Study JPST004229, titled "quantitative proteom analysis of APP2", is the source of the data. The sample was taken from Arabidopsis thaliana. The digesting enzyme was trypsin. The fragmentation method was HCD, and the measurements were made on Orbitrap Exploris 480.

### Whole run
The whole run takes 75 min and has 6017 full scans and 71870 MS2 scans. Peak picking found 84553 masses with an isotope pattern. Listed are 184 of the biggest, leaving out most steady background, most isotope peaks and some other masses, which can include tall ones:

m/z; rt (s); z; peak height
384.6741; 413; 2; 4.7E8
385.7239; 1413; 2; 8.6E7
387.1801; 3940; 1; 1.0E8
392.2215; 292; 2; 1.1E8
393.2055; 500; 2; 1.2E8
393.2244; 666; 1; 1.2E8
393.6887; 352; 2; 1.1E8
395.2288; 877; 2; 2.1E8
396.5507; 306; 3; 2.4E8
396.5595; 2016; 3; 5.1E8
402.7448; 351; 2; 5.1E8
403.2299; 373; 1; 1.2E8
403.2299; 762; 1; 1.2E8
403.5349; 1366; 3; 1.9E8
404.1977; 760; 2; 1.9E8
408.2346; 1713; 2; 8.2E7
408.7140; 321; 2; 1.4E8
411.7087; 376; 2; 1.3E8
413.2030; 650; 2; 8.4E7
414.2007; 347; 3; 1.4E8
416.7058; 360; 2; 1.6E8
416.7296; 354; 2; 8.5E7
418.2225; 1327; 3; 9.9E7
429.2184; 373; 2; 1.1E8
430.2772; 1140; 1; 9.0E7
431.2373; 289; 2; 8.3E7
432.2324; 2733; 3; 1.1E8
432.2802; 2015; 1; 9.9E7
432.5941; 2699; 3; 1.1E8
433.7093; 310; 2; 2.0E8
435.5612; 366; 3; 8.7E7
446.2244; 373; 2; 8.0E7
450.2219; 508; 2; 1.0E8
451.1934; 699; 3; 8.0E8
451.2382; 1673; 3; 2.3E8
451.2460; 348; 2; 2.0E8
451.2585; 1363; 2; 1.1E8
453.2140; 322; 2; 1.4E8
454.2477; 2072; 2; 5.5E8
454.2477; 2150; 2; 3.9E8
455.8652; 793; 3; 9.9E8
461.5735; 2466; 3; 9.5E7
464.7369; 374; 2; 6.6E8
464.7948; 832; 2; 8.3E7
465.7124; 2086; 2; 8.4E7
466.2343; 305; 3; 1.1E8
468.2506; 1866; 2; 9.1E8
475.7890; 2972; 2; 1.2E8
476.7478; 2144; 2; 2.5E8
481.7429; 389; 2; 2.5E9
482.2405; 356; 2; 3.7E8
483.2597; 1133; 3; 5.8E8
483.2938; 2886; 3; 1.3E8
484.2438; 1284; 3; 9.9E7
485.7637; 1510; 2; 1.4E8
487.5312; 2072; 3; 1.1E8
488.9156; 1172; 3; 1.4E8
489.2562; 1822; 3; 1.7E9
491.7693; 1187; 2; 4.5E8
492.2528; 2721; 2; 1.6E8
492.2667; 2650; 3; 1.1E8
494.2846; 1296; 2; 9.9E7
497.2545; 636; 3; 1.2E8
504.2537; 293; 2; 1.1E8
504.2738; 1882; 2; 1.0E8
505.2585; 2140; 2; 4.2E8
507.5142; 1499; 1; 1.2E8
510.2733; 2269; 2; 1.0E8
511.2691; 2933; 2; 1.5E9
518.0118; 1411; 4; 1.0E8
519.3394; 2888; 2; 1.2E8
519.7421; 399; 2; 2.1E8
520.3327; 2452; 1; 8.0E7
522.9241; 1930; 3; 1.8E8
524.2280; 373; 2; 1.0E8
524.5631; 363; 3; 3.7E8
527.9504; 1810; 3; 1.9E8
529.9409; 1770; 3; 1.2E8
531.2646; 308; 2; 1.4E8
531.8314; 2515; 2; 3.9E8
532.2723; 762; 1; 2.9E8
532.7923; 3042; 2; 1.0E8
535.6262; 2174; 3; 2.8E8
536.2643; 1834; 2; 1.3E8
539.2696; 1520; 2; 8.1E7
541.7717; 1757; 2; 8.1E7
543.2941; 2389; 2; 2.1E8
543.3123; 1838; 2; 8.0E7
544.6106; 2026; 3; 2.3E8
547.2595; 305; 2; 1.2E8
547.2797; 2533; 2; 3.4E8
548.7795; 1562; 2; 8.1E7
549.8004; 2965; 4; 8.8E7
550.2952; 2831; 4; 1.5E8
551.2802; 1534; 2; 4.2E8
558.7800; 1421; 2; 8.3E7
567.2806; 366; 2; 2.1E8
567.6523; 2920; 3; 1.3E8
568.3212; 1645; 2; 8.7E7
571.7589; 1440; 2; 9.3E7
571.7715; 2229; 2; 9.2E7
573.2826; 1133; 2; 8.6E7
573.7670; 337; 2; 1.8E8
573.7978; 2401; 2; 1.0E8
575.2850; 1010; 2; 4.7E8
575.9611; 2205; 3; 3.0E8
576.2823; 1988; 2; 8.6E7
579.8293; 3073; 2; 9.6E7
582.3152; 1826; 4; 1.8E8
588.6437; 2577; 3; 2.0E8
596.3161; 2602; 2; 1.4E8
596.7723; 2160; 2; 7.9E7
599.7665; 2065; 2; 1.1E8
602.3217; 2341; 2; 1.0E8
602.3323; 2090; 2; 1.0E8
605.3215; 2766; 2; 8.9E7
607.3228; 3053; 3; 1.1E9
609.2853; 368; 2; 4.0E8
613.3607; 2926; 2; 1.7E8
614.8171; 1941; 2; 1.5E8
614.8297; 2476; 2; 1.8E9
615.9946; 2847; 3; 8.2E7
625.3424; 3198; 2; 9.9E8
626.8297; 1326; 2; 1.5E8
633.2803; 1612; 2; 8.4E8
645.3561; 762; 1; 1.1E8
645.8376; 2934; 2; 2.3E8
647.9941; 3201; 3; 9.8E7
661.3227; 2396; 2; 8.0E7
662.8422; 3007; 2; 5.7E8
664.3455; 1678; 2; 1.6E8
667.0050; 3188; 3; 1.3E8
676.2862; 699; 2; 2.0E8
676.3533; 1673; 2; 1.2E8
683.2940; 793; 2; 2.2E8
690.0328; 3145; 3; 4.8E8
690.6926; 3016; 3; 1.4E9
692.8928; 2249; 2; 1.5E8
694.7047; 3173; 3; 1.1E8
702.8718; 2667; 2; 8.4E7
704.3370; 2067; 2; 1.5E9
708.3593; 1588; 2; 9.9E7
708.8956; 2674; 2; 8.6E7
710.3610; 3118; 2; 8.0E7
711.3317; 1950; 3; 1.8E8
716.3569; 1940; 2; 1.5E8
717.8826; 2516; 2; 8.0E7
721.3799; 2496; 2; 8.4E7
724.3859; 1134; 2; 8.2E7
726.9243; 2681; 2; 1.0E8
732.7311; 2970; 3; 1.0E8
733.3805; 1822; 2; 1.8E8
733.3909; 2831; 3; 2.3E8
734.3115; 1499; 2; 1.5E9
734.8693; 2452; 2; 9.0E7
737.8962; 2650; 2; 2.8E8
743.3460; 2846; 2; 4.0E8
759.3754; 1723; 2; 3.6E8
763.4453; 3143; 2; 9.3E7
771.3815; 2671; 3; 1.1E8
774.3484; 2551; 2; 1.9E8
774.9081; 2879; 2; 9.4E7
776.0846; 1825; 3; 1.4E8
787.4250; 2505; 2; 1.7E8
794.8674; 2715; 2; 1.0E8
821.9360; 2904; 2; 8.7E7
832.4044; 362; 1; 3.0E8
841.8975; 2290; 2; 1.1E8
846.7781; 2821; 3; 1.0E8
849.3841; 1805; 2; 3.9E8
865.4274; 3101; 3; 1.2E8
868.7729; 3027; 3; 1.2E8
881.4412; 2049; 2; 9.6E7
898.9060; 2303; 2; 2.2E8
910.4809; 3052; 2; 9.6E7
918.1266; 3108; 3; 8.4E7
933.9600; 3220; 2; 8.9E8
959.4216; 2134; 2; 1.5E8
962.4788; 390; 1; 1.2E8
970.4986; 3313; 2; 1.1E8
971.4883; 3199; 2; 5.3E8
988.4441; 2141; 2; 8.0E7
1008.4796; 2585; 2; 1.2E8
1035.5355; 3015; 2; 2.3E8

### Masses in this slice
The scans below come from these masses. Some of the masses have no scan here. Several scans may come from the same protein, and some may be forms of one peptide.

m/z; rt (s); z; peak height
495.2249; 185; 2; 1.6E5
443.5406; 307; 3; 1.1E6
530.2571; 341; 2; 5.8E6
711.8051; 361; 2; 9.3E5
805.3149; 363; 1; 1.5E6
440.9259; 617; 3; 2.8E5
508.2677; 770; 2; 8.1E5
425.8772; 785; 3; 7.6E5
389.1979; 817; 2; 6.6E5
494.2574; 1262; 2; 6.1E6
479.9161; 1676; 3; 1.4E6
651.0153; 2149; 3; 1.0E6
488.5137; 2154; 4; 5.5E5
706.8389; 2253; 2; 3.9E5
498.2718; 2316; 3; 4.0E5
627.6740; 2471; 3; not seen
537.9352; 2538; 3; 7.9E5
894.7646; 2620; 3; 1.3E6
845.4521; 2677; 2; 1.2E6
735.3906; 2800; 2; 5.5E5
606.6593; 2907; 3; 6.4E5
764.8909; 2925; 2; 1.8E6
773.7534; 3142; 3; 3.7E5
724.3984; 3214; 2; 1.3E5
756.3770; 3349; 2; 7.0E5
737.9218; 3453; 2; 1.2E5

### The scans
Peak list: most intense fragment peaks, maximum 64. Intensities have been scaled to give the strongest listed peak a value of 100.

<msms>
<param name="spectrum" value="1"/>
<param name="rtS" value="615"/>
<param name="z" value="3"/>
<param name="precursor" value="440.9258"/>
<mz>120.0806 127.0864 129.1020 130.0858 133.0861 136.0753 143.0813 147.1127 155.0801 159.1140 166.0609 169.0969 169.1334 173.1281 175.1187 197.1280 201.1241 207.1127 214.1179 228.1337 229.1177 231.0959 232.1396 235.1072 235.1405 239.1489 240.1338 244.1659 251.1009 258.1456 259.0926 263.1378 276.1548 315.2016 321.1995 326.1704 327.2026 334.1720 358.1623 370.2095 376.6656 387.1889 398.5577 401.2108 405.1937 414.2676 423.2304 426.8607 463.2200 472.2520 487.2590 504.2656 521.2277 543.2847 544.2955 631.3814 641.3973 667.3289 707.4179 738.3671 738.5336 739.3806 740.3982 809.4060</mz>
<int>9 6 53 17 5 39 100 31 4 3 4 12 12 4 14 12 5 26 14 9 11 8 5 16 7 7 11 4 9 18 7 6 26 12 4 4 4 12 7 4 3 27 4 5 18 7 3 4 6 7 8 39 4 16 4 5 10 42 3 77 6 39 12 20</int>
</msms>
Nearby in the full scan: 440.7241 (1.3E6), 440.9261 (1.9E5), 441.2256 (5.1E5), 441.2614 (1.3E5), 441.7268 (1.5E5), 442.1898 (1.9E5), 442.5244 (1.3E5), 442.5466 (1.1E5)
Potential peptides:
* KPVEKPVAAPER - 90%
Fragment annotation: 175.1187 -> y1 +R, 401.2108 -> y3 +PE, 472.2520 -> y4 +A, 543.2847 -> y5 +A, 370.2095 -> y7(2+) +PV, 263.1378 -> y5-18(2+)
Probably mixed in: AAAYVEEK (2+, m/z 440.72): 143.0813 -> b2, 147.1127 -> y1, 214.1179 -> b3, 276.1548 -> y2, 504.2656 -> y4, 667.3289 -> y5, 738.3671 -> y6, 809.4060 -> y7

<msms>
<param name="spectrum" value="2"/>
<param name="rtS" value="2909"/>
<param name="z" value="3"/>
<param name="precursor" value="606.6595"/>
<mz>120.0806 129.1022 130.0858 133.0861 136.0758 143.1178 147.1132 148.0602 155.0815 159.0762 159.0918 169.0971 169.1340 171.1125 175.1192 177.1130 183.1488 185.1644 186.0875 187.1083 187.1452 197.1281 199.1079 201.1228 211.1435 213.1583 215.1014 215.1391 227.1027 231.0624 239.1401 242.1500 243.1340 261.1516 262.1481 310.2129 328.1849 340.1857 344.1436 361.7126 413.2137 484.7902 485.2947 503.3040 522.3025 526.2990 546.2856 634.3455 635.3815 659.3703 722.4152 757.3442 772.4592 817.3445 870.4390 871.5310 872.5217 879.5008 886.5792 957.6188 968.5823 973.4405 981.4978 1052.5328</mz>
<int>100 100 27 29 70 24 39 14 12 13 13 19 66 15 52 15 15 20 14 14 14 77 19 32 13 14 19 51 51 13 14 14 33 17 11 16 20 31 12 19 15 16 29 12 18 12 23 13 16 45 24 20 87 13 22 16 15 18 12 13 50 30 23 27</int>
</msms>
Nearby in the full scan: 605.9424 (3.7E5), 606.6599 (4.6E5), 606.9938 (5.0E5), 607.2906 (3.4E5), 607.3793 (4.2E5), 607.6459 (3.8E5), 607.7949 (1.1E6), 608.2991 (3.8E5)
Potential peptides:
* VDLPEIVASGDPVLHEK - 90%
Fragment annotation: 147.1132 -> y1 +K, 413.2137 -> y3 +HE, 526.2990 -> y4 +L, 722.4152 -> y6 +PV, 361.7126 -> y6(2+), 981.4978 -> y9 +SGD, 1052.5328 -> y10 +A, 215.1014 -> b2 +VD, 328.1849 -> b3 +L, 129.1022 -> y1-18, 130.0858 -> y1-17, 187.1083 -> a2
Probably mixed in: LEPVIIELER (2+, m/z 605.86): 175.1192 -> y1, 243.1340 -> b2, 340.1857 -> b3, 546.2856 -> y4, 659.3703 -> y5, 772.4592 -> y6

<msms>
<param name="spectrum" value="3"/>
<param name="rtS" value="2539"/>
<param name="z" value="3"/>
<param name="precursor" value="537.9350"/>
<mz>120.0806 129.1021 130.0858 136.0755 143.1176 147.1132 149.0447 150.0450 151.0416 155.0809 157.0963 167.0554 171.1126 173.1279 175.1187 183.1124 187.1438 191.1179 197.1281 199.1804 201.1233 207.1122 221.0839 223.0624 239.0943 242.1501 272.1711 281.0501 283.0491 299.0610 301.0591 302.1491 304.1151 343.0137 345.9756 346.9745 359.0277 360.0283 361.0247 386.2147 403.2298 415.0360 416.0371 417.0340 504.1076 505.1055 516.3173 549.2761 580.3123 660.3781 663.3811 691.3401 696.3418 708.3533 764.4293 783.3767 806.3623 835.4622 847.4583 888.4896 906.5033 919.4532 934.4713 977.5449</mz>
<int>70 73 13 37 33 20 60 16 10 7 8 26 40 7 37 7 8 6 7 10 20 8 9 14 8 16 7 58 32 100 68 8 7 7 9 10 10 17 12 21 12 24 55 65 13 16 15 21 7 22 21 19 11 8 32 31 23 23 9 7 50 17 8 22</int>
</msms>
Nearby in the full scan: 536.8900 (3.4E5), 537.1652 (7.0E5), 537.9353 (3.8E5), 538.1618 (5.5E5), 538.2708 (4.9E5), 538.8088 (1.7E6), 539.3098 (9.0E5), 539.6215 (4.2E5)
Potential peptides:
* NDGKPGFISFYNPR - 90%
Fragment annotation: 175.1187 -> y1 +R, 272.1711 -> y2 +P, 386.2147 -> y3 +N, 549.2761 -> y4 +Y, 696.3418 -> y5 +F, 783.3767 -> y6 +S, 120.0806 -> immonium F, 136.0755 -> immonium Y
Probably mixed in: VAAATFIIDR (2+, m/z 538.81): 171.1126 -> b2, 242.1501 -> b3, 403.2298 -> y3, 663.3811 -> y5, 764.4293 -> y6, 835.4622 -> y7, 906.5033 -> y8, 977.5449 -> y9

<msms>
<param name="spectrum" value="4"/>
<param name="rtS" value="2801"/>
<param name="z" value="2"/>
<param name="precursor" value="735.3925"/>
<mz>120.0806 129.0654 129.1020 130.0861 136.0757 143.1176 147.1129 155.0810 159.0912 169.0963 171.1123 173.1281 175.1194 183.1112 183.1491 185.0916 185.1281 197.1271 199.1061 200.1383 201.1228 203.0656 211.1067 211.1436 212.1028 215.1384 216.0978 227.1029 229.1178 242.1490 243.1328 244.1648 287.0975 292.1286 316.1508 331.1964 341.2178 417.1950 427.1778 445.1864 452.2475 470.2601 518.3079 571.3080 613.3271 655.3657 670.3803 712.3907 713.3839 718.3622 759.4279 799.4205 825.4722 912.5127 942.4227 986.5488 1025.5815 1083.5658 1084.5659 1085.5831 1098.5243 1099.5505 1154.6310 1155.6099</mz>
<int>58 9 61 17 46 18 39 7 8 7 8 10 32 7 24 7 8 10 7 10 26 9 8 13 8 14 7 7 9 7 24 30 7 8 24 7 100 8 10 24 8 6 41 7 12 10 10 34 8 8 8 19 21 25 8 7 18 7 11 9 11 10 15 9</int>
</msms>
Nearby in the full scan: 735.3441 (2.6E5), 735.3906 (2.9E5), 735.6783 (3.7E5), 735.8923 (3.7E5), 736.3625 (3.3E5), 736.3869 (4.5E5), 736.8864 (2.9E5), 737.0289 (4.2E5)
Potential peptides:
* SDIEILEVTEPPK - 99%
Fragment annotation: 147.1129 -> y1 +K, 244.1648 -> y2 +P, 341.2178 -> y3 +P, 470.2601 -> y4 +E, 571.3080 -> y5 +T, 670.3803 -> y6 +V, 799.4205 -> y7 +E, 912.5127 -> y8 +L, 1025.5815 -> y9 +I, 1154.6310 -> y10 +E, 203.0656 -> b2 +SD, 316.1508 -> b3 +I, 445.1864 -> b4 +E, 129.1020 -> y1-18, 130.0861 -> y1-17, 452.2475 -> y4-18, 427.1778 -> b4-18, 417.1950 -> a4

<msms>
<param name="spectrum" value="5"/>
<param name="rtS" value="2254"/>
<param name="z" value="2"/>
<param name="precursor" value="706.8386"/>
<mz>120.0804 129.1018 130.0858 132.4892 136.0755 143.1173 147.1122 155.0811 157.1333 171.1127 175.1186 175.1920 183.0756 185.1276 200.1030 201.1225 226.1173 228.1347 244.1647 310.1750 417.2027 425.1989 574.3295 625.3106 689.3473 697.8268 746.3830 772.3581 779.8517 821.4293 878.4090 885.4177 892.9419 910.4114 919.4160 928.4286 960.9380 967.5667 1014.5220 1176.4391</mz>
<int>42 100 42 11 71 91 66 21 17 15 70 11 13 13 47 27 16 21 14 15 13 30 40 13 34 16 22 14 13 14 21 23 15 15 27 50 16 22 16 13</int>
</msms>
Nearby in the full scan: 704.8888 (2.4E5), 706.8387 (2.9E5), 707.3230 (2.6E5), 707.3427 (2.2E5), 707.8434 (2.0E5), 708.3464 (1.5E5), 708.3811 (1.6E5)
Potential peptides:
* GINDQIM[Oxidation]SIDYK - 99%
Fragment annotation: 147.1122 -> y1 +K, 310.1750 -> y2 +Y, 425.1989 -> y3 +D, 625.3106 -> y5 +SI, 772.3581 -> y6 +M[Oxidation], 171.1127 -> b2 +GI, 129.1018 -> y1-18, 130.0858 -> y1-17, 143.1173 -> a2, 697.8268 -> parent-18(2+), 136.0755 -> immonium Y

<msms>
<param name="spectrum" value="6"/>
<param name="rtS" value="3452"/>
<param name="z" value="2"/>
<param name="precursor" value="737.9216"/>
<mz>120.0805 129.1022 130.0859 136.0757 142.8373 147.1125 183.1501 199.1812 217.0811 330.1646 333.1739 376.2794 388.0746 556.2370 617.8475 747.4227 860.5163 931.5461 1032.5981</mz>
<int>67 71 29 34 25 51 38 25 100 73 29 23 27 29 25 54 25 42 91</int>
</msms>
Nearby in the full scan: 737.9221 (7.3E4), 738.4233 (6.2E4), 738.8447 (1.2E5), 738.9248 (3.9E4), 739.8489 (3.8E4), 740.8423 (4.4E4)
Potential peptides:
* SELITALSTLLGEK - 99%
Fragment annotation: 147.1125 -> y1 +K, 333.1739 -> y3 +GE, 747.4227 -> y7, 860.5163 -> y8 +L, 931.5461 -> y9 +A, 1032.5981 -> y10 +T, 217.0811 -> b2 +SE, 330.1646 -> b3 +L, 129.1022 -> y1-18, 130.0859 -> y1-17

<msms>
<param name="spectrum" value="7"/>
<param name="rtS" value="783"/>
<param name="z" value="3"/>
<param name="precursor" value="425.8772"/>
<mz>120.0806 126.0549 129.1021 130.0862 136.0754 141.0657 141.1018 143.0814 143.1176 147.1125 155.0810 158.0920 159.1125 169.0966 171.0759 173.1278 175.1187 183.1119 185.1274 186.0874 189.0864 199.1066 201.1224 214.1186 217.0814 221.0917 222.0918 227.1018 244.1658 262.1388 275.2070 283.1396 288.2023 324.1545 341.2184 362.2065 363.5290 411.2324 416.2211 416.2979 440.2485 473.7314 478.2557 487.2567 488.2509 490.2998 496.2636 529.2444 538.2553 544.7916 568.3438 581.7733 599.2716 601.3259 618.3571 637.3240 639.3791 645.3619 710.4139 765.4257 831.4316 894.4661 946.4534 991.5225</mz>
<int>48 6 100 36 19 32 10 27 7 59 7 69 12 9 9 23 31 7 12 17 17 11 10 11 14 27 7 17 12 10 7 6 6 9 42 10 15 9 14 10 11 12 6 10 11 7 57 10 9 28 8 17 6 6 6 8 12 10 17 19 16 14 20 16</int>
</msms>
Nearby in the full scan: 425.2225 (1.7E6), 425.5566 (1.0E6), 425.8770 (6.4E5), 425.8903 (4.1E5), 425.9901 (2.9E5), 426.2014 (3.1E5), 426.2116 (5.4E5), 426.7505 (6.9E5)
Potential peptides:
* LSEDGENDKLR - 99%
Fragment annotation: 175.1187 -> y1 +R, 288.2023 -> y2 +L, 416.2979 -> y3 +K, 645.3619 -> y5 +ND, 831.4316 -> y7 +GE, 416.2211 -> y7(2+), 946.4534 -> y8 +D, 473.7314 -> y8(2+), 538.2553 -> y9(2+) +E, 581.7733 -> y10(2+) +S, 201.1224 -> b2 +LS, 158.0920 -> y1-17, 529.2444 -> y9-18(2+), 183.1119 -> b2-18, 173.1278 -> a2
Probably mixed in: AAAAVQPPK (2+, m/z 426.75): 143.0814 -> b2, 147.1125 -> y1, 214.1186 -> b3, 244.1658 -> y2, 341.2184 -> y3, 568.3438 -> y5, 639.3791 -> y6, 710.4139 -> y7

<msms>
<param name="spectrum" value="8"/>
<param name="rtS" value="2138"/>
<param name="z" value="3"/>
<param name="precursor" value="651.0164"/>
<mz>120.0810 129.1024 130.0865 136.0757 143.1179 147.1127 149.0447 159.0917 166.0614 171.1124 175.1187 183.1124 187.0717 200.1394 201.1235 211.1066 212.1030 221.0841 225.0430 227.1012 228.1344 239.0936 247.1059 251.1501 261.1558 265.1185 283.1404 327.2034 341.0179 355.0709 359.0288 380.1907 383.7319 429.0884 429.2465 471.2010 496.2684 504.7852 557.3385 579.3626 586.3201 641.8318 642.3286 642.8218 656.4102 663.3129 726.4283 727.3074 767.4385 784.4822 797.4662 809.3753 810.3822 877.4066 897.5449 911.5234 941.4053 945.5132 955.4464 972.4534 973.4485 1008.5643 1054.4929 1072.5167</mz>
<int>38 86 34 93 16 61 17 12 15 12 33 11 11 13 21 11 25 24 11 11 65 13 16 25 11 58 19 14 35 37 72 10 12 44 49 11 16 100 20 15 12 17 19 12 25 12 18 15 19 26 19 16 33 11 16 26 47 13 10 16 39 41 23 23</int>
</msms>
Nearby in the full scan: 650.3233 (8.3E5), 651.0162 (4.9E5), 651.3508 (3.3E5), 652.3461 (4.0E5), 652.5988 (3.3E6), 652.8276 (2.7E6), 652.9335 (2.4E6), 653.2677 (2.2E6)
Potential peptides:
* LHEEM[Oxidation]AVDLIQVKPGQK - 99%
Fragment annotation: 147.1127 -> y1 +K, 429.2465 -> y4 +PGQ, 557.3385 -> y5 +K, 656.4102 -> y6 +V, 784.4822 -> y7 +Q, 897.5449 -> y8 +I, 251.1501 -> b2 +LH, 380.1907 -> b3 +E, 727.3074 -> b6 +EM[Oxidation]A, 941.4053 -> b8 +VD, 471.2010 -> b8(2+), 1054.4929 -> b9 +L, 129.1024 -> y1-18, 130.0865 -> y1-17, 767.4385 -> y7-17, 663.3129 -> b6-64, 877.4066 -> b8-64, 283.1404 -> internal PGQ

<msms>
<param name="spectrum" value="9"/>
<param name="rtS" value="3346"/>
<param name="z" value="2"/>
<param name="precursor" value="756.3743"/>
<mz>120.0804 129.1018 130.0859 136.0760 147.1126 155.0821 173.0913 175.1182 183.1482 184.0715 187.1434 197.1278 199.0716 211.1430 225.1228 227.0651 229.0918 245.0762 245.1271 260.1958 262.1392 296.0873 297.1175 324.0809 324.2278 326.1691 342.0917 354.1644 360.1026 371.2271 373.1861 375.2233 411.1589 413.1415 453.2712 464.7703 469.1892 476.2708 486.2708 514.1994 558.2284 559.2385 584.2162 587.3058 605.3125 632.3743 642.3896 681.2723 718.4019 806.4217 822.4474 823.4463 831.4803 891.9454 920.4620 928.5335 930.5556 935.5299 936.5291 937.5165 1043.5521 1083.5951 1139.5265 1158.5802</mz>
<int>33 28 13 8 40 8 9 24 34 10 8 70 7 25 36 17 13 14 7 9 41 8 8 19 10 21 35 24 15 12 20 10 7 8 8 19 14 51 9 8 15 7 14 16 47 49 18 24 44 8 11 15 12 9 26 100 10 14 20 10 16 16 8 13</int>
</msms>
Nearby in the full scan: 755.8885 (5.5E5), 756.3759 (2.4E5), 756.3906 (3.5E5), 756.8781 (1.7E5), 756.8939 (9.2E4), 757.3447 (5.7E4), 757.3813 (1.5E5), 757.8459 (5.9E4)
Potential peptides:
* [Gln->pyro-Glu]-QLEDDPLLETLDK - 99%
Fragment annotation: 147.1126 -> y1 +K, 262.1392 -> y2 +D, 375.2233 -> y3 +L, 476.2708 -> y4 +T, 605.3125 -> y5 +E, 718.4019 -> y6 +L, 831.4803 -> y7 +L, 928.5335 -> y8 +P, 464.7703 -> y8(2+), 1043.5521 -> y9 +D, 1158.5802 -> y10 +D, 225.1228 -> b2 +[Gln->pyro-Glu]-QL, 354.1644 -> b3 +E, 469.1892 -> b4 +D, 584.2162 -> b5 +D, 681.2723 -> b6 +P, 129.1018 -> y1-18, 130.0859 -> y1-17, 587.3058 -> y5-18, 197.1278 -> a2, 326.1691 -> a3, 183.1482 -> internal PL-28, 211.1430 -> internal PL, 227.0651 -> internal ED-18, 245.0762 -> internal ED, 324.2278 -> internal PLL, 342.0917 -> internal EDD-18, 360.1026 -> internal EDD, 453.2712 -> internal PLLE

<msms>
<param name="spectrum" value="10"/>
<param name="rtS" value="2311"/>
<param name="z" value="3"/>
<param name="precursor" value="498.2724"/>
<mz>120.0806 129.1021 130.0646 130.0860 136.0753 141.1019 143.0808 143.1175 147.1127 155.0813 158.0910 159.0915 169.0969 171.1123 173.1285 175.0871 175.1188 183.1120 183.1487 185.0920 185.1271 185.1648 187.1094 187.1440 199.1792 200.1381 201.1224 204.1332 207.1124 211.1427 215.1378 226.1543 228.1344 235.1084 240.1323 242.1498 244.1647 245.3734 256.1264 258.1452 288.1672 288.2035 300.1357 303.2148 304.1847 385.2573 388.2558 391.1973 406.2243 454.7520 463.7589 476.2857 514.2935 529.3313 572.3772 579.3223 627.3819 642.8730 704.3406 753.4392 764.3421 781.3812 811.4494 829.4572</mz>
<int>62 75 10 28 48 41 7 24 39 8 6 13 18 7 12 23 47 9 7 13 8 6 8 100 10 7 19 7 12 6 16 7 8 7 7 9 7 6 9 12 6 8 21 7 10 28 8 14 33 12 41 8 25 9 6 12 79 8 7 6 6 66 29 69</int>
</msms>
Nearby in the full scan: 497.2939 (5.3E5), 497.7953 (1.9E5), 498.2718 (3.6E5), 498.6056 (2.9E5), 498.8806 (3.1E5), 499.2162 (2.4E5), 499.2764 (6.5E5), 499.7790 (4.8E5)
Potential peptides:
* KFSLDDQSAILQK - 65%
Fragment annotation: 147.1127 -> y1 +K, 388.2558 -> y3 +LQ, 572.3772 -> y5 +AI, 476.2857 -> b4, 129.1021 -> y1-18, 130.0860 -> y1-17, 258.1452 -> y2-17, 120.0806 -> immonium F

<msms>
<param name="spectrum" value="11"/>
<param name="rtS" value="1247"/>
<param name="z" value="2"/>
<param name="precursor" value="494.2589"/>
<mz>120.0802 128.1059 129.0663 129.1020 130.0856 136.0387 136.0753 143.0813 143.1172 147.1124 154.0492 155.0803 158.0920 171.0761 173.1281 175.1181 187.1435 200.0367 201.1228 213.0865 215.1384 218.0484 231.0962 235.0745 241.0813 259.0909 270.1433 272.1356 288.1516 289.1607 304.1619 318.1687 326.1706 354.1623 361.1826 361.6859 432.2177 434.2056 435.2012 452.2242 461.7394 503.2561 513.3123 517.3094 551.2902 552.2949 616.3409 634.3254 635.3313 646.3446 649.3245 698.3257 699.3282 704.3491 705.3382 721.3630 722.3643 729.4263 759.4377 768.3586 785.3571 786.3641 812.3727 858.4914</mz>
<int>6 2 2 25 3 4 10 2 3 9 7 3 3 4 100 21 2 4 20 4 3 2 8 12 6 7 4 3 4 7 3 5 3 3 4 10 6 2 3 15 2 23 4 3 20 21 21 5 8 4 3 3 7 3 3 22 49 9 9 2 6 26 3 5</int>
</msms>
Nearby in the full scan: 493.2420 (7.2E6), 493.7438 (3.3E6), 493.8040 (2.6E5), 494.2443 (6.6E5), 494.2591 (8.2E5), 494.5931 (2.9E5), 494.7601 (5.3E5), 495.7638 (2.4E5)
Potential peptides:
* EEILAQER - 99%
Fragment annotation: 175.1181 -> y1 +R, 304.1619 -> y2 +E, 432.2177 -> y3 +Q, 503.2561 -> y4 +A, 616.3409 -> y5 +L, 729.4263 -> y6 +I, 259.0909 -> b2 +EE, 158.0920 -> y1-17, 241.0813 -> b2-18, 354.1623 -> b3-18, 231.0962 -> a2
Probably mixed in: SLSM[Oxidation]VYNR (2+, m/z 493.24): 201.1228 -> b2, 289.1607 -> y2, 452.2242 -> y3, 551.2902 -> y4, 698.3257 -> y5, 785.3571 -> y6

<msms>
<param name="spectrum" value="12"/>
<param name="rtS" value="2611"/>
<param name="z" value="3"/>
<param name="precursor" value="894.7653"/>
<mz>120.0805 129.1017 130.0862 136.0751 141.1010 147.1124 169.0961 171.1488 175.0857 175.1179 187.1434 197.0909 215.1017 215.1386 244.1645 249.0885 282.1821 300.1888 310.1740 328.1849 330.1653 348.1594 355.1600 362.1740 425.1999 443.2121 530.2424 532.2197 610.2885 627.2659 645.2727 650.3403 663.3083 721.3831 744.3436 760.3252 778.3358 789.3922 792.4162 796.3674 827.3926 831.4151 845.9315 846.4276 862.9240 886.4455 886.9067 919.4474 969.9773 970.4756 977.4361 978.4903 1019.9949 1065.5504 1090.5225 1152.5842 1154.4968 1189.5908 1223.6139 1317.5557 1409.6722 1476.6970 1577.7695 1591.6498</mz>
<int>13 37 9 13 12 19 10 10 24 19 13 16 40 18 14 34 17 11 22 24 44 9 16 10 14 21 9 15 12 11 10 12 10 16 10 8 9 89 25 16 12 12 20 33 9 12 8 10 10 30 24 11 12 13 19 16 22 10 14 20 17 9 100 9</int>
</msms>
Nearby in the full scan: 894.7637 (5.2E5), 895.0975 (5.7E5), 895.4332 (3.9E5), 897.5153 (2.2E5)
Potential peptides:
* [Acetyl]-ATLDSDVTM[Oxidation]IPAGEASSSVAASSSNKK - 99%
Fragment annotation: 147.1124 -> y1 +K, 650.3403 -> y6, 721.3831 -> y7 +A, 792.4162 -> y8 +A, 1065.5504 -> y11 +SSV, 1152.5842 -> y12 +S, 1223.6139 -> y13 +A, 1409.6722 -> y15 +GE, 1577.7695 -> y17 +PA, 789.3922 -> y17(2+), 845.9315 -> y18(2+) +I, 919.4474 -> y19(2+) +M[Oxidation], 969.9773 -> y20(2+) +T, 215.1017 -> b2 +[Acetyl]-AT, 328.1849 -> b3 +L, 443.2121 -> b4 +D, 530.2424 -> b5 +S, 645.2727 -> b6 +D, 744.3436 -> b7 +V, 129.1017 -> y1-18, 130.0862 -> y1-17, 197.0909 -> b2-18, 310.1740 -> b3-18, 425.1999 -> b4-18, 627.2659 -> b6-18, 300.1888 -> a3, 141.1010 -> internal PA-28, 169.0961 -> internal PA, 187.1434 -> internal TL-28, 215.1386 -> internal TL, 249.0885 -> internal TM[Oxidation], 282.1821 -> internal IPA, 330.1653 -> internal TLD, 348.1594 -> internal VTM[Oxidation], 355.1600 -> internal PAGE, 362.1740 -> internal TM[Oxidation]I, 846.4276 -> y18(2+)+i

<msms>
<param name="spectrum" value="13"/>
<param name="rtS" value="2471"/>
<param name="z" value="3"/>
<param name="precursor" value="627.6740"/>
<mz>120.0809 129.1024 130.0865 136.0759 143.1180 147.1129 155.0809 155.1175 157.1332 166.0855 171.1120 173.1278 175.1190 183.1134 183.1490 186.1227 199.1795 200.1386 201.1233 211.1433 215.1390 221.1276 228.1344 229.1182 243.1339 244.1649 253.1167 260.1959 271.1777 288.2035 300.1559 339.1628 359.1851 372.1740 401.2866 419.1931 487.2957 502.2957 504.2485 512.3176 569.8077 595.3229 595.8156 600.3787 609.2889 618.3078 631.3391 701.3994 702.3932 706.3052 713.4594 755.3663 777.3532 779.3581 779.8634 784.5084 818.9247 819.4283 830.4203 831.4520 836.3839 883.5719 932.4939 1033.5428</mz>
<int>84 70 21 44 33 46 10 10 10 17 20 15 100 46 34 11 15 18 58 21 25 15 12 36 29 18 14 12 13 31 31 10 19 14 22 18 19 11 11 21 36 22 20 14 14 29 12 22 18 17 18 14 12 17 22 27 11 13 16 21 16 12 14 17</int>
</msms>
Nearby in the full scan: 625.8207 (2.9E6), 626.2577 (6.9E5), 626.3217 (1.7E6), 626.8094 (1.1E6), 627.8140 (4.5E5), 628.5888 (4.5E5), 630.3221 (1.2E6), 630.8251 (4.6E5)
Potential peptides:
* QVQEIHLTTSLEQGGIK - 99%
Fragment annotation: 147.1129 -> y1 +K, 260.1959 -> y2 +I, 502.2957 -> y5 +QGG, 631.3391 -> y6 +E, 831.4520 -> y8 +SL, 932.4939 -> y9 +T, 1033.5428 -> y10 +T, 228.1344 -> b2 +QV, 129.1024 -> y1-18, 130.0865 -> y1-17, 818.9247 -> y15-17(2+), 339.1628 -> b3-17, 359.1851 -> b6-18(2+), 200.1386 -> a2, 819.4283 -> y15-17(2+)+i

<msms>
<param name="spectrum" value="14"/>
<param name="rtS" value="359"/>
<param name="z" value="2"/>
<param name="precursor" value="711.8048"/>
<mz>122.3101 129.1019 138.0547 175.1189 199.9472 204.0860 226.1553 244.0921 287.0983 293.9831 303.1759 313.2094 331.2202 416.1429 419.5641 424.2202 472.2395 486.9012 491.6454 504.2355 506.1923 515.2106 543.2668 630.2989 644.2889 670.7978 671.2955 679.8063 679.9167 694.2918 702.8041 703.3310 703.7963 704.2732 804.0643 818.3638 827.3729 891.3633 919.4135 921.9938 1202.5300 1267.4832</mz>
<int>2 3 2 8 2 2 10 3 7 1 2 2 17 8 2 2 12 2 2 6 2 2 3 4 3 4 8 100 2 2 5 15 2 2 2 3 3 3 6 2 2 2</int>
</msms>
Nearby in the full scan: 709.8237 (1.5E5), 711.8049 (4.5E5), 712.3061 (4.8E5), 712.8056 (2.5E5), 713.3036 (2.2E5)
Potential peptides:
* [Acetyl]-SGGGDVNM[Oxidation]SGGDRR - 90%
Fragment annotation: 175.1189 -> y1 +R, 331.2202 -> y2 +R, 504.2355 -> y9(2+), 244.0921 -> b3 +[Acetyl]-SGG, 416.1429 -> b5 +GD, 515.2106 -> b6 +V, 313.2094 -> y2-18, 543.2668 -> y5-17, 630.2989 -> y6-17, 891.3633 -> y8-17, 472.2395 -> y9-64(2+), 679.8063 -> parent-64(2+), 702.8041 -> parent-18(2+), 287.0983 -> internal GGGD

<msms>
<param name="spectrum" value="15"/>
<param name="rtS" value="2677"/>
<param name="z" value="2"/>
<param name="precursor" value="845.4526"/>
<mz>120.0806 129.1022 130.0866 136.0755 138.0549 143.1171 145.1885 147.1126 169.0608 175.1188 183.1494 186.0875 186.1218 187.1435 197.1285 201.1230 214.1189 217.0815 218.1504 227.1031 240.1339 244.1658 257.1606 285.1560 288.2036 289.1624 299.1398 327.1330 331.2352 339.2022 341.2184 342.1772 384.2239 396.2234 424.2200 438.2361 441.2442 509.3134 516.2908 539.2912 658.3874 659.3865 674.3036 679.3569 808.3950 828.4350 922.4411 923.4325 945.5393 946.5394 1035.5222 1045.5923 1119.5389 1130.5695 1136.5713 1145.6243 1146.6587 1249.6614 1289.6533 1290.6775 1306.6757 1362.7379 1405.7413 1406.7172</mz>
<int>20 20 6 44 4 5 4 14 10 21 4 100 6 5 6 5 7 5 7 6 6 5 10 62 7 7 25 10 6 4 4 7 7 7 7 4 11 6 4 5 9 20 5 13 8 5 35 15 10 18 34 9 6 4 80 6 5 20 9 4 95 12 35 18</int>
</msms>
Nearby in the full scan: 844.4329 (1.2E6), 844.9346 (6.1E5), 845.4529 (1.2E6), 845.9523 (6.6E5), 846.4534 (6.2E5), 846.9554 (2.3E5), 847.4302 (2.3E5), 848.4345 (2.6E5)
Potential peptides:
* ANVVGITINEYQVNR - 99%
Fragment annotation: 175.1188 -> y1 +R, 289.1624 -> y2 +N, 516.2908 -> y4 +QV, 679.3569 -> y5 +Y, 808.3950 -> y6 +E, 922.4411 -> y7 +N, 1035.5222 -> y8 +I, 1136.5713 -> y9 +T, 1249.6614 -> y10 +I, 1306.6757 -> y11 +G, 1405.7413 -> y12 +V, 186.0875 -> b2 +AN, 285.1560 -> b3 +V, 384.2239 -> b4 +V, 441.2442 -> b5 +G, 1119.5389 -> y9-17, 1289.6533 -> y11-17, 169.0608 -> b2-17, 424.2200 -> b5-17, 257.1606 -> a3, 186.1218 -> internal NV-28, 214.1189 -> internal NV, 342.1772 -> internal QVN, 136.0755 -> immonium Y

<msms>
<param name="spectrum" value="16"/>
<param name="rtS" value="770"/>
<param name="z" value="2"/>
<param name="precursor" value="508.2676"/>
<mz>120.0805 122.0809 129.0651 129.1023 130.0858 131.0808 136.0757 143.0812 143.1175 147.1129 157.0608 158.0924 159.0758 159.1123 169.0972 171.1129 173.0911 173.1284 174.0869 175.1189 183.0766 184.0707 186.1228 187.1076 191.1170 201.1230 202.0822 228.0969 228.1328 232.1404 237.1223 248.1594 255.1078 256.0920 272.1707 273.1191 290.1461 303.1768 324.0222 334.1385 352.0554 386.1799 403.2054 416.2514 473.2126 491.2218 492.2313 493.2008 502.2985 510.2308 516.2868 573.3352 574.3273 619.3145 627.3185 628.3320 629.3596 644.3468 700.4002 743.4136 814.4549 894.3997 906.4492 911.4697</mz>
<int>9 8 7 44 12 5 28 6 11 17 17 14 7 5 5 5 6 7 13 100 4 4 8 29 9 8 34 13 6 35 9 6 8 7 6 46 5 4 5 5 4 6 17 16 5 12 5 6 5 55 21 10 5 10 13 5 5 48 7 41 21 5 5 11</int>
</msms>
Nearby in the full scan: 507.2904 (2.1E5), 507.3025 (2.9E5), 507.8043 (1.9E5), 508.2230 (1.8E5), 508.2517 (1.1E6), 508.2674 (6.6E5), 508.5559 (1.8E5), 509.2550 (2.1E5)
Potential peptides:
* NSAVQLNNR - 99%
Fragment annotation: 175.1189 -> y1 +R, 403.2054 -> y3 +NN, 516.2868 -> y4 +L, 644.3468 -> y5 +Q, 743.4136 -> y6 +V, 814.4549 -> y7 +A, 202.0822 -> b2 +NS, 273.1191 -> b3 +A, 158.0924 -> y1-17, 386.1799 -> y3-17, 627.3185 -> y5-17, 184.0707 -> b2-18, 255.1078 -> b3-18, 256.0920 -> b3-17, 174.0869 -> a2, 131.0808 -> internal SA-28, 143.1175 -> internal AV-28, 159.0758 -> internal SA, 171.1129 -> internal AV, 228.1328 -> internal VQ

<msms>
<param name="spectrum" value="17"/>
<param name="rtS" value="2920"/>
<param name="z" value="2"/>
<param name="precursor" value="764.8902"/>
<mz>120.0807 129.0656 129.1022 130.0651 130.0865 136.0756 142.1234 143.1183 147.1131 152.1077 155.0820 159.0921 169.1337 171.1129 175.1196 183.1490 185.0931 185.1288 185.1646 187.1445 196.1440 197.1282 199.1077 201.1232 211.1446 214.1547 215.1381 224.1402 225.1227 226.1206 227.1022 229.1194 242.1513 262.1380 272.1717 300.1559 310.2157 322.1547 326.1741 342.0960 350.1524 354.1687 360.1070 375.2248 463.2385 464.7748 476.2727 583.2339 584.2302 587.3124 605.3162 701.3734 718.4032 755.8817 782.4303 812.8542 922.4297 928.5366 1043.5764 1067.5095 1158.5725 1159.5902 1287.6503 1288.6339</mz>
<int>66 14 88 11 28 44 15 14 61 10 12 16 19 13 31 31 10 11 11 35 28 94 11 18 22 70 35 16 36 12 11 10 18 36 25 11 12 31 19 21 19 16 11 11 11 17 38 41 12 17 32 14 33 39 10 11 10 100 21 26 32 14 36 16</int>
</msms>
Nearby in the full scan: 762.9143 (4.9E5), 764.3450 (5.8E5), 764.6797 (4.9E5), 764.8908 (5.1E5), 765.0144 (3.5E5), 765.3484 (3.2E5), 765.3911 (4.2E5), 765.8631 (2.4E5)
Compared with scan 9, the neutral mass is about 17.03 Da heavier. The peaks in common include scan 9's y2, y3, y4, y5, y6, y8, y8(2+) and y10. Shifted by that mass: that scan's b2 to 242.1513.
Potential peptides:
* QLEDDPLLETLDK - 99%
Fragment annotation: 147.1131 -> y1 +K, 262.1380 -> y2 +D, 375.2248 -> y3 +L, 476.2727 -> y4 +T, 605.3162 -> y5 +E, 718.4032 -> y6 +L, 928.5366 -> y8 +PL, 464.7748 -> y8(2+), 1043.5764 -> y9 +D, 1158.5725 -> y10 +D, 1287.6503 -> y11 +E, 242.1513 -> b2 +QL, 129.1022 -> y1-18, 130.0865 -> y1-17, 587.3124 -> y5-18, 701.3734 -> y6-17, 224.1402 -> b2-18, 225.1227 -> b2-17, 354.1687 -> b3-17, 583.2339 -> b5-18, 584.2302 -> b5-17, 214.1547 -> a2, 755.8817 -> parent-18(2+), 183.1490 -> internal PL-28, 187.1445 -> internal TL-28, 197.1282 -> internal TL-18, 201.1232 -> internal LD-28, 211.1446 -> internal PL, 215.1381 -> internal TL, 229.1194 -> internal LD, 326.1741 -> internal DPL, 342.0960 -> internal EDD-18, 360.1070 -> internal EDD

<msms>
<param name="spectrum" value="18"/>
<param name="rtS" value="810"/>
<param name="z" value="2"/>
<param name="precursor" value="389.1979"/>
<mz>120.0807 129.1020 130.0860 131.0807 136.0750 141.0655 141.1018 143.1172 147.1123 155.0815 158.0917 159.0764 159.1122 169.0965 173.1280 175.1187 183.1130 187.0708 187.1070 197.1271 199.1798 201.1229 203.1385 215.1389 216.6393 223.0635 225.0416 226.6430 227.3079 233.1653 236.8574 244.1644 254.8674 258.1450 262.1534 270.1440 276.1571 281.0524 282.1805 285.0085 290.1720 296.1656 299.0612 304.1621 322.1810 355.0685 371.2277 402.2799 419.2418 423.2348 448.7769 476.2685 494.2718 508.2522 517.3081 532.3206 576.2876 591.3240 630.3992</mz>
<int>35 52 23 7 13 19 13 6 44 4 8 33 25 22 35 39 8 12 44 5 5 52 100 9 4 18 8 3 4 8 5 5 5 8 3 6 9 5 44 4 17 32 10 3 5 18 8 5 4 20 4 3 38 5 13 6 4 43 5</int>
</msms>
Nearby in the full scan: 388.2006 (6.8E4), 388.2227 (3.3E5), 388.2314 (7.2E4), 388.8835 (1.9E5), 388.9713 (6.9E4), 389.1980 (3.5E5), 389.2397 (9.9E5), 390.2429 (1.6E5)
Potential peptides:
* GEPATFR - 95%
Fragment annotation: 175.1187 -> y1 +R, 423.2348 -> y3 +TF, 494.2718 -> y4 +A, 591.3240 -> y5 +P, 296.1656 -> y5(2+), 187.0708 -> b2 +GE, 158.0917 -> y1-17, 159.0764 -> a2, 270.1440 -> internal PAT, 120.0807 -> immonium F

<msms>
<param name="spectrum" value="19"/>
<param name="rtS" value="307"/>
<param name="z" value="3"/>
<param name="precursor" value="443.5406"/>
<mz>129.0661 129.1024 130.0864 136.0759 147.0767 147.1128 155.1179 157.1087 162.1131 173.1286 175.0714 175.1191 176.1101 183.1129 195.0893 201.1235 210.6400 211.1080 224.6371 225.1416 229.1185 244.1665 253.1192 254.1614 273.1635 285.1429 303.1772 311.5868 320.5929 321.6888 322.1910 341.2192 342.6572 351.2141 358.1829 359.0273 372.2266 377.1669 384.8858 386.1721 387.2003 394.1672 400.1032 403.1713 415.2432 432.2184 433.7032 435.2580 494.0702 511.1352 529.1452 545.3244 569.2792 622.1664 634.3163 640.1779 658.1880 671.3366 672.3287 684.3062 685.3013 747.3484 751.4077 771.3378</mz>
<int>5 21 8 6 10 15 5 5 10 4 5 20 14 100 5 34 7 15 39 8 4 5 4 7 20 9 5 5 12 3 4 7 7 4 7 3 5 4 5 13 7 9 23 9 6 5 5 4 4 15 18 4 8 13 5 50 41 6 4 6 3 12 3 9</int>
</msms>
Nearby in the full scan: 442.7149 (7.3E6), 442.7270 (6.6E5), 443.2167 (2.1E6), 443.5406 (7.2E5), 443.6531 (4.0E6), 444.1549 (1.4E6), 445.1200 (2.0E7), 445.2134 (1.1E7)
Potential peptides:
* SSSSNDYSRPTK - 30%
Fragment annotation: 147.1128 -> y1 +K, 751.4077 -> y6, 175.0714 -> b2 +SS, 129.1024 -> y1-18, 130.0864 -> y1-17, 147.0767 -> a2, 136.0759 -> immonium Y

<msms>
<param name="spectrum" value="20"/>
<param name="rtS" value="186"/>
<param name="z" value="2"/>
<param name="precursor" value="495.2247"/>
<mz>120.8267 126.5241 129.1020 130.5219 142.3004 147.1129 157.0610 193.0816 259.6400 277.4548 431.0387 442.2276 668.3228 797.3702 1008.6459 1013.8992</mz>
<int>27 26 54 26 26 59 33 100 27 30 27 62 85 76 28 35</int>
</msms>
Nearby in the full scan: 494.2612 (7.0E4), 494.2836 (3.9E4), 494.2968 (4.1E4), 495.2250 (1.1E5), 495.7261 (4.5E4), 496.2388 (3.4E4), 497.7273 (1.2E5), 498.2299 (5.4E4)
Potential peptides:
* KPESPEESS - 90%
Fragment annotation: 193.0816 -> y2 +SS, 442.2276 -> b4, 668.3228 -> b6 +PE, 797.3702 -> b7 +E

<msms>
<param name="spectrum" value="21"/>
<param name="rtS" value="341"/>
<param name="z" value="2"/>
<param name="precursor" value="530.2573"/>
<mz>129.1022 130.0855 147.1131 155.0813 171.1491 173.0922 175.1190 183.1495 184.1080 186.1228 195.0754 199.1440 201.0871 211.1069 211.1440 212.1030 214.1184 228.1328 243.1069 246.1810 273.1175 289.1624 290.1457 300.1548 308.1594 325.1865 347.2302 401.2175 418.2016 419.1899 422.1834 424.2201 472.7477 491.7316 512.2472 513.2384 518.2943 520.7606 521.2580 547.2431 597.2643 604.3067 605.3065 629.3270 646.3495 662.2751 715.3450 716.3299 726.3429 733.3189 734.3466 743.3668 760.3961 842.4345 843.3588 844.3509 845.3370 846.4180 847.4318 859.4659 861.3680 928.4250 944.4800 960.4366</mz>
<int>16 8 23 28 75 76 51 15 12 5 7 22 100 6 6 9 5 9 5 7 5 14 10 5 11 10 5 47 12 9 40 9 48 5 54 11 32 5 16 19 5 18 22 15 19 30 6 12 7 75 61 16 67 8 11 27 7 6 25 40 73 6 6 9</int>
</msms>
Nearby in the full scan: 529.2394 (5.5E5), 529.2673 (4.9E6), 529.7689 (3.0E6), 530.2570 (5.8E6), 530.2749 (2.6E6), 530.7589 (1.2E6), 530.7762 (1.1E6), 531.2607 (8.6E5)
Potential peptides:
* VVQADEENR - 99%
Fragment annotation: 175.1190 -> y1 +R, 289.1624 -> y2 +N, 418.2016 -> y3 +E, 547.2431 -> y4 +E, 662.2751 -> y5 +D, 733.3189 -> y6 +A, 861.3680 -> y7 +Q, 960.4366 -> y8 +V, 199.1440 -> b2 +VV, 843.3588 -> y7-18, 844.3509 -> y7-17, 422.1834 -> y7-18(2+), 171.1491 -> a2, 521.2580 -> parent-18(2+)
Probably mixed in: AEVNQGNTVK (2+, m/z 530.27): 147.1131 -> y1, 201.0871 -> b2, 246.1810 -> y2, 300.1548 -> b3, 347.2302 -> y3, 518.2943 -> y5, 646.3495 -> y6, 760.3961 -> y7, 859.4659 -> y8

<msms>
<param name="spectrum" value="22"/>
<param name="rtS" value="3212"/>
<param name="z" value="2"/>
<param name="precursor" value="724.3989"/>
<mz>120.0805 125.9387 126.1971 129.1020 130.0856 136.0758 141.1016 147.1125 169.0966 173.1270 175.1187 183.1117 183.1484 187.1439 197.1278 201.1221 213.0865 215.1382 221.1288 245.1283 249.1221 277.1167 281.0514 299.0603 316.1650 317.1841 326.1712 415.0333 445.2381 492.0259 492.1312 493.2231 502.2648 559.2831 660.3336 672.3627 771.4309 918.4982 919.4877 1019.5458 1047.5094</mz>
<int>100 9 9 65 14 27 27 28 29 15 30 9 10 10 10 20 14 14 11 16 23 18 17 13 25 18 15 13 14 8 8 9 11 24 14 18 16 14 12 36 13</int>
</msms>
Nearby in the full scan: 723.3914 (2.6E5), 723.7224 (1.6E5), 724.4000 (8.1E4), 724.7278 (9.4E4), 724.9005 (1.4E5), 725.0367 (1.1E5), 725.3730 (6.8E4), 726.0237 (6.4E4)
Potential peptides:
* APFITFVLGGPGSGK - 99%
Fragment annotation: 147.1125 -> y1 +K, 445.2381 -> y5, 502.2648 -> y6 +G, 559.2831 -> y7 +G, 672.3627 -> y8 +L, 771.4309 -> y9 +V, 918.4982 -> y10 +F, 1019.5458 -> y11 +T, 169.0966 -> b2 +AP, 316.1650 -> b3 +F, 129.1020 -> y1-18, 130.0856 -> y1-17, 141.1016 -> a2, 187.1439 -> internal IT-28, 197.1278 -> internal IT-18, 215.1382 -> internal IT, 221.1288 -> internal TF-28, 245.1283 -> internal PF, 249.1221 -> internal TF, 120.0805 -> immonium F

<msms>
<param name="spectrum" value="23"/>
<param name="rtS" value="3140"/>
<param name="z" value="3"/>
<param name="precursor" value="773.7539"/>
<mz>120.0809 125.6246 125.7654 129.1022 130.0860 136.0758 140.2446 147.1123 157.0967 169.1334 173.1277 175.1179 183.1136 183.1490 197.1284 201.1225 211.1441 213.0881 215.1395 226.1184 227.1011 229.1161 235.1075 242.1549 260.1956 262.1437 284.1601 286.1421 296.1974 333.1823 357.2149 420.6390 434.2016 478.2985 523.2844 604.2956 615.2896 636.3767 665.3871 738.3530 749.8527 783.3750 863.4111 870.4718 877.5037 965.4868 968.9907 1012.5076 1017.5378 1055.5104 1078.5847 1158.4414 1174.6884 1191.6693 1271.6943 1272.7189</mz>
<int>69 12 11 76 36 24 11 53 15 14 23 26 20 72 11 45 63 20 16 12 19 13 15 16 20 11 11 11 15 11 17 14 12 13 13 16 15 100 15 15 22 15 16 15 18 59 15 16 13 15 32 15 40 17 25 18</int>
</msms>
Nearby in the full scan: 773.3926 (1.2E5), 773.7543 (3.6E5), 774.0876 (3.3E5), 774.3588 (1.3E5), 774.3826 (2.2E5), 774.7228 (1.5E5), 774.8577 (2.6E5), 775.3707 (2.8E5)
Potential peptides:
* VTISPTSTSSSPPSLQGLTFAIK - 90%
Fragment annotation: 147.1123 -> y1 +K, 260.1956 -> y2 +I, 478.2985 -> y4 +FA, 877.5037 -> y8, 1174.6884 -> y11 +PSL, 636.3767 -> y12(2+) +P, 201.1225 -> b2 +VT, 129.1022 -> y1-18, 130.0860 -> y1-17, 183.1136 -> b2-18, 296.1974 -> b3-18, 173.1277 -> a2, 523.2844 -> internal PPSLQ, 120.0809 -> immonium F

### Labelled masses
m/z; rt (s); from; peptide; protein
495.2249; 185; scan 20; KPESPEESS; SMT2
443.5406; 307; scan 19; SSSSNDYSRPTK (only a guess); Methionine aminopeptidase (A0A7G2DUE0), if the peptide is right
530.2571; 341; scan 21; VVQADEENR; SRRP1
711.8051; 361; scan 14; [Acetyl]-SGGGDVNM[Oxidation]SGGDRR; CSP4
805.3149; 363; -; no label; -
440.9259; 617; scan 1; KPVEKPVAAPER; Nuclear transport factor 2 (NTF2) family protein with RNA binding (RRM-RBD-RNP motifs) domain-containing protein (F4IT98)
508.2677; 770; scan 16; NSAVQLNNR; PVA12
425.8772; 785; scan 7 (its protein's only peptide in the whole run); LSEDGENDKLR; PPC4-2 (rests on one peptide)
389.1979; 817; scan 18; GEPATFR; MD-2-related lipid recognition domain-containing protein / ML domain-containing protein (F4J7G5)
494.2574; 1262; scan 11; EEILAQER; PDF1A
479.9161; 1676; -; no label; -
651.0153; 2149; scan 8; LHEEM[Oxidation]AVDLIQVKPGQK; SMT2
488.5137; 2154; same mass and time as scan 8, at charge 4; LHEEM[Oxidation]AVDLIQVKPGQK; SMT2
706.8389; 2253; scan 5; GINDQIM[Oxidation]SIDYK; Nuclear transport factor 2 (NTF2) family protein with RNA binding (RRM-RBD-RNP motifs) domain-containing protein (F4IT98)
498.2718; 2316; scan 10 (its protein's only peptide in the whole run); KFSLDDQSAILQK (uncertain); hypothetical protein (A0A7G2ENS5), if the peptide is right (rests on one peptide)
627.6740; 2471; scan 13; QVQEIHLTTSLEQGGIK; SRRP1
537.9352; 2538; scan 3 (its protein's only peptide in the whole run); NDGKPGFISFYNPR; hypothetical protein (A0A654GDW1) (rests on one peptide)
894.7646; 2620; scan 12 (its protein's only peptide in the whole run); [Acetyl]-ATLDSDVTM[Oxidation]IPAGEASSSVAASSSNKK; RBX1A (rests on one peptide)
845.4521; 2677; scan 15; ANVVGITINEYQVNR; SMT2
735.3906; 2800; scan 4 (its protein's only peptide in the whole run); SDIEILEVTEPPK; ETFB (rests on one peptide)
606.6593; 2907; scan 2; VDLPEIVASGDPVLHEK; PDF1A
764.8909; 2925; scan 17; QLEDDPLLETLDK; SRRP1
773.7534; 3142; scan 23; VTISPTSTSSSPPSLQGLTFAIK; AMI1
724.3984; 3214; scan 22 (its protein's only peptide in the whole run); APFITFVLGGPGSGK; UMK2 (rests on one peptide)
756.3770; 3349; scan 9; [Gln->pyro-Glu]-QLEDDPLLETLDK; SRRP1
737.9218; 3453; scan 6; SELITALSTLLGEK; AMI1

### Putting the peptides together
- Scans 1 and 5: 2 peptides of Nuclear transport factor 2 (NTF2) family protein with RNA binding (RRM-RBD-RNP motifs) domain-containing protein (At2g03640, F4IT98). These scans cover residues 61-72 and 242-253 of its 453 residues.
- Scans 2 and 11: 2 peptides of Peptide deformylase 1A, chloroplastic/mitochondrial (PDF1A, Q9FV53). These scans cover residues 78-94 and 154-161 of its 269 residues.
- Scans 6 and 23: 2 peptides of Amidase 1 (AMI1, Q9FR37). These scans cover residues 14-36 and 331-344 of its 425 residues.
- Scans 8, 15 and 20: 3 peptides of 24-methylenesterol C-methyltransferase 2 (SMT2, Q39227). These scans cover residues 110-126, 147-161 and 353-361 of its 361 residues.
- Scans 9, 13, 17 and 21: 3 peptides of AT3g23700/MYM9_3 (SRRP1, Q9LK47). These scans cover residues 167-175, 271-283 and 365-381 of its 392 residues.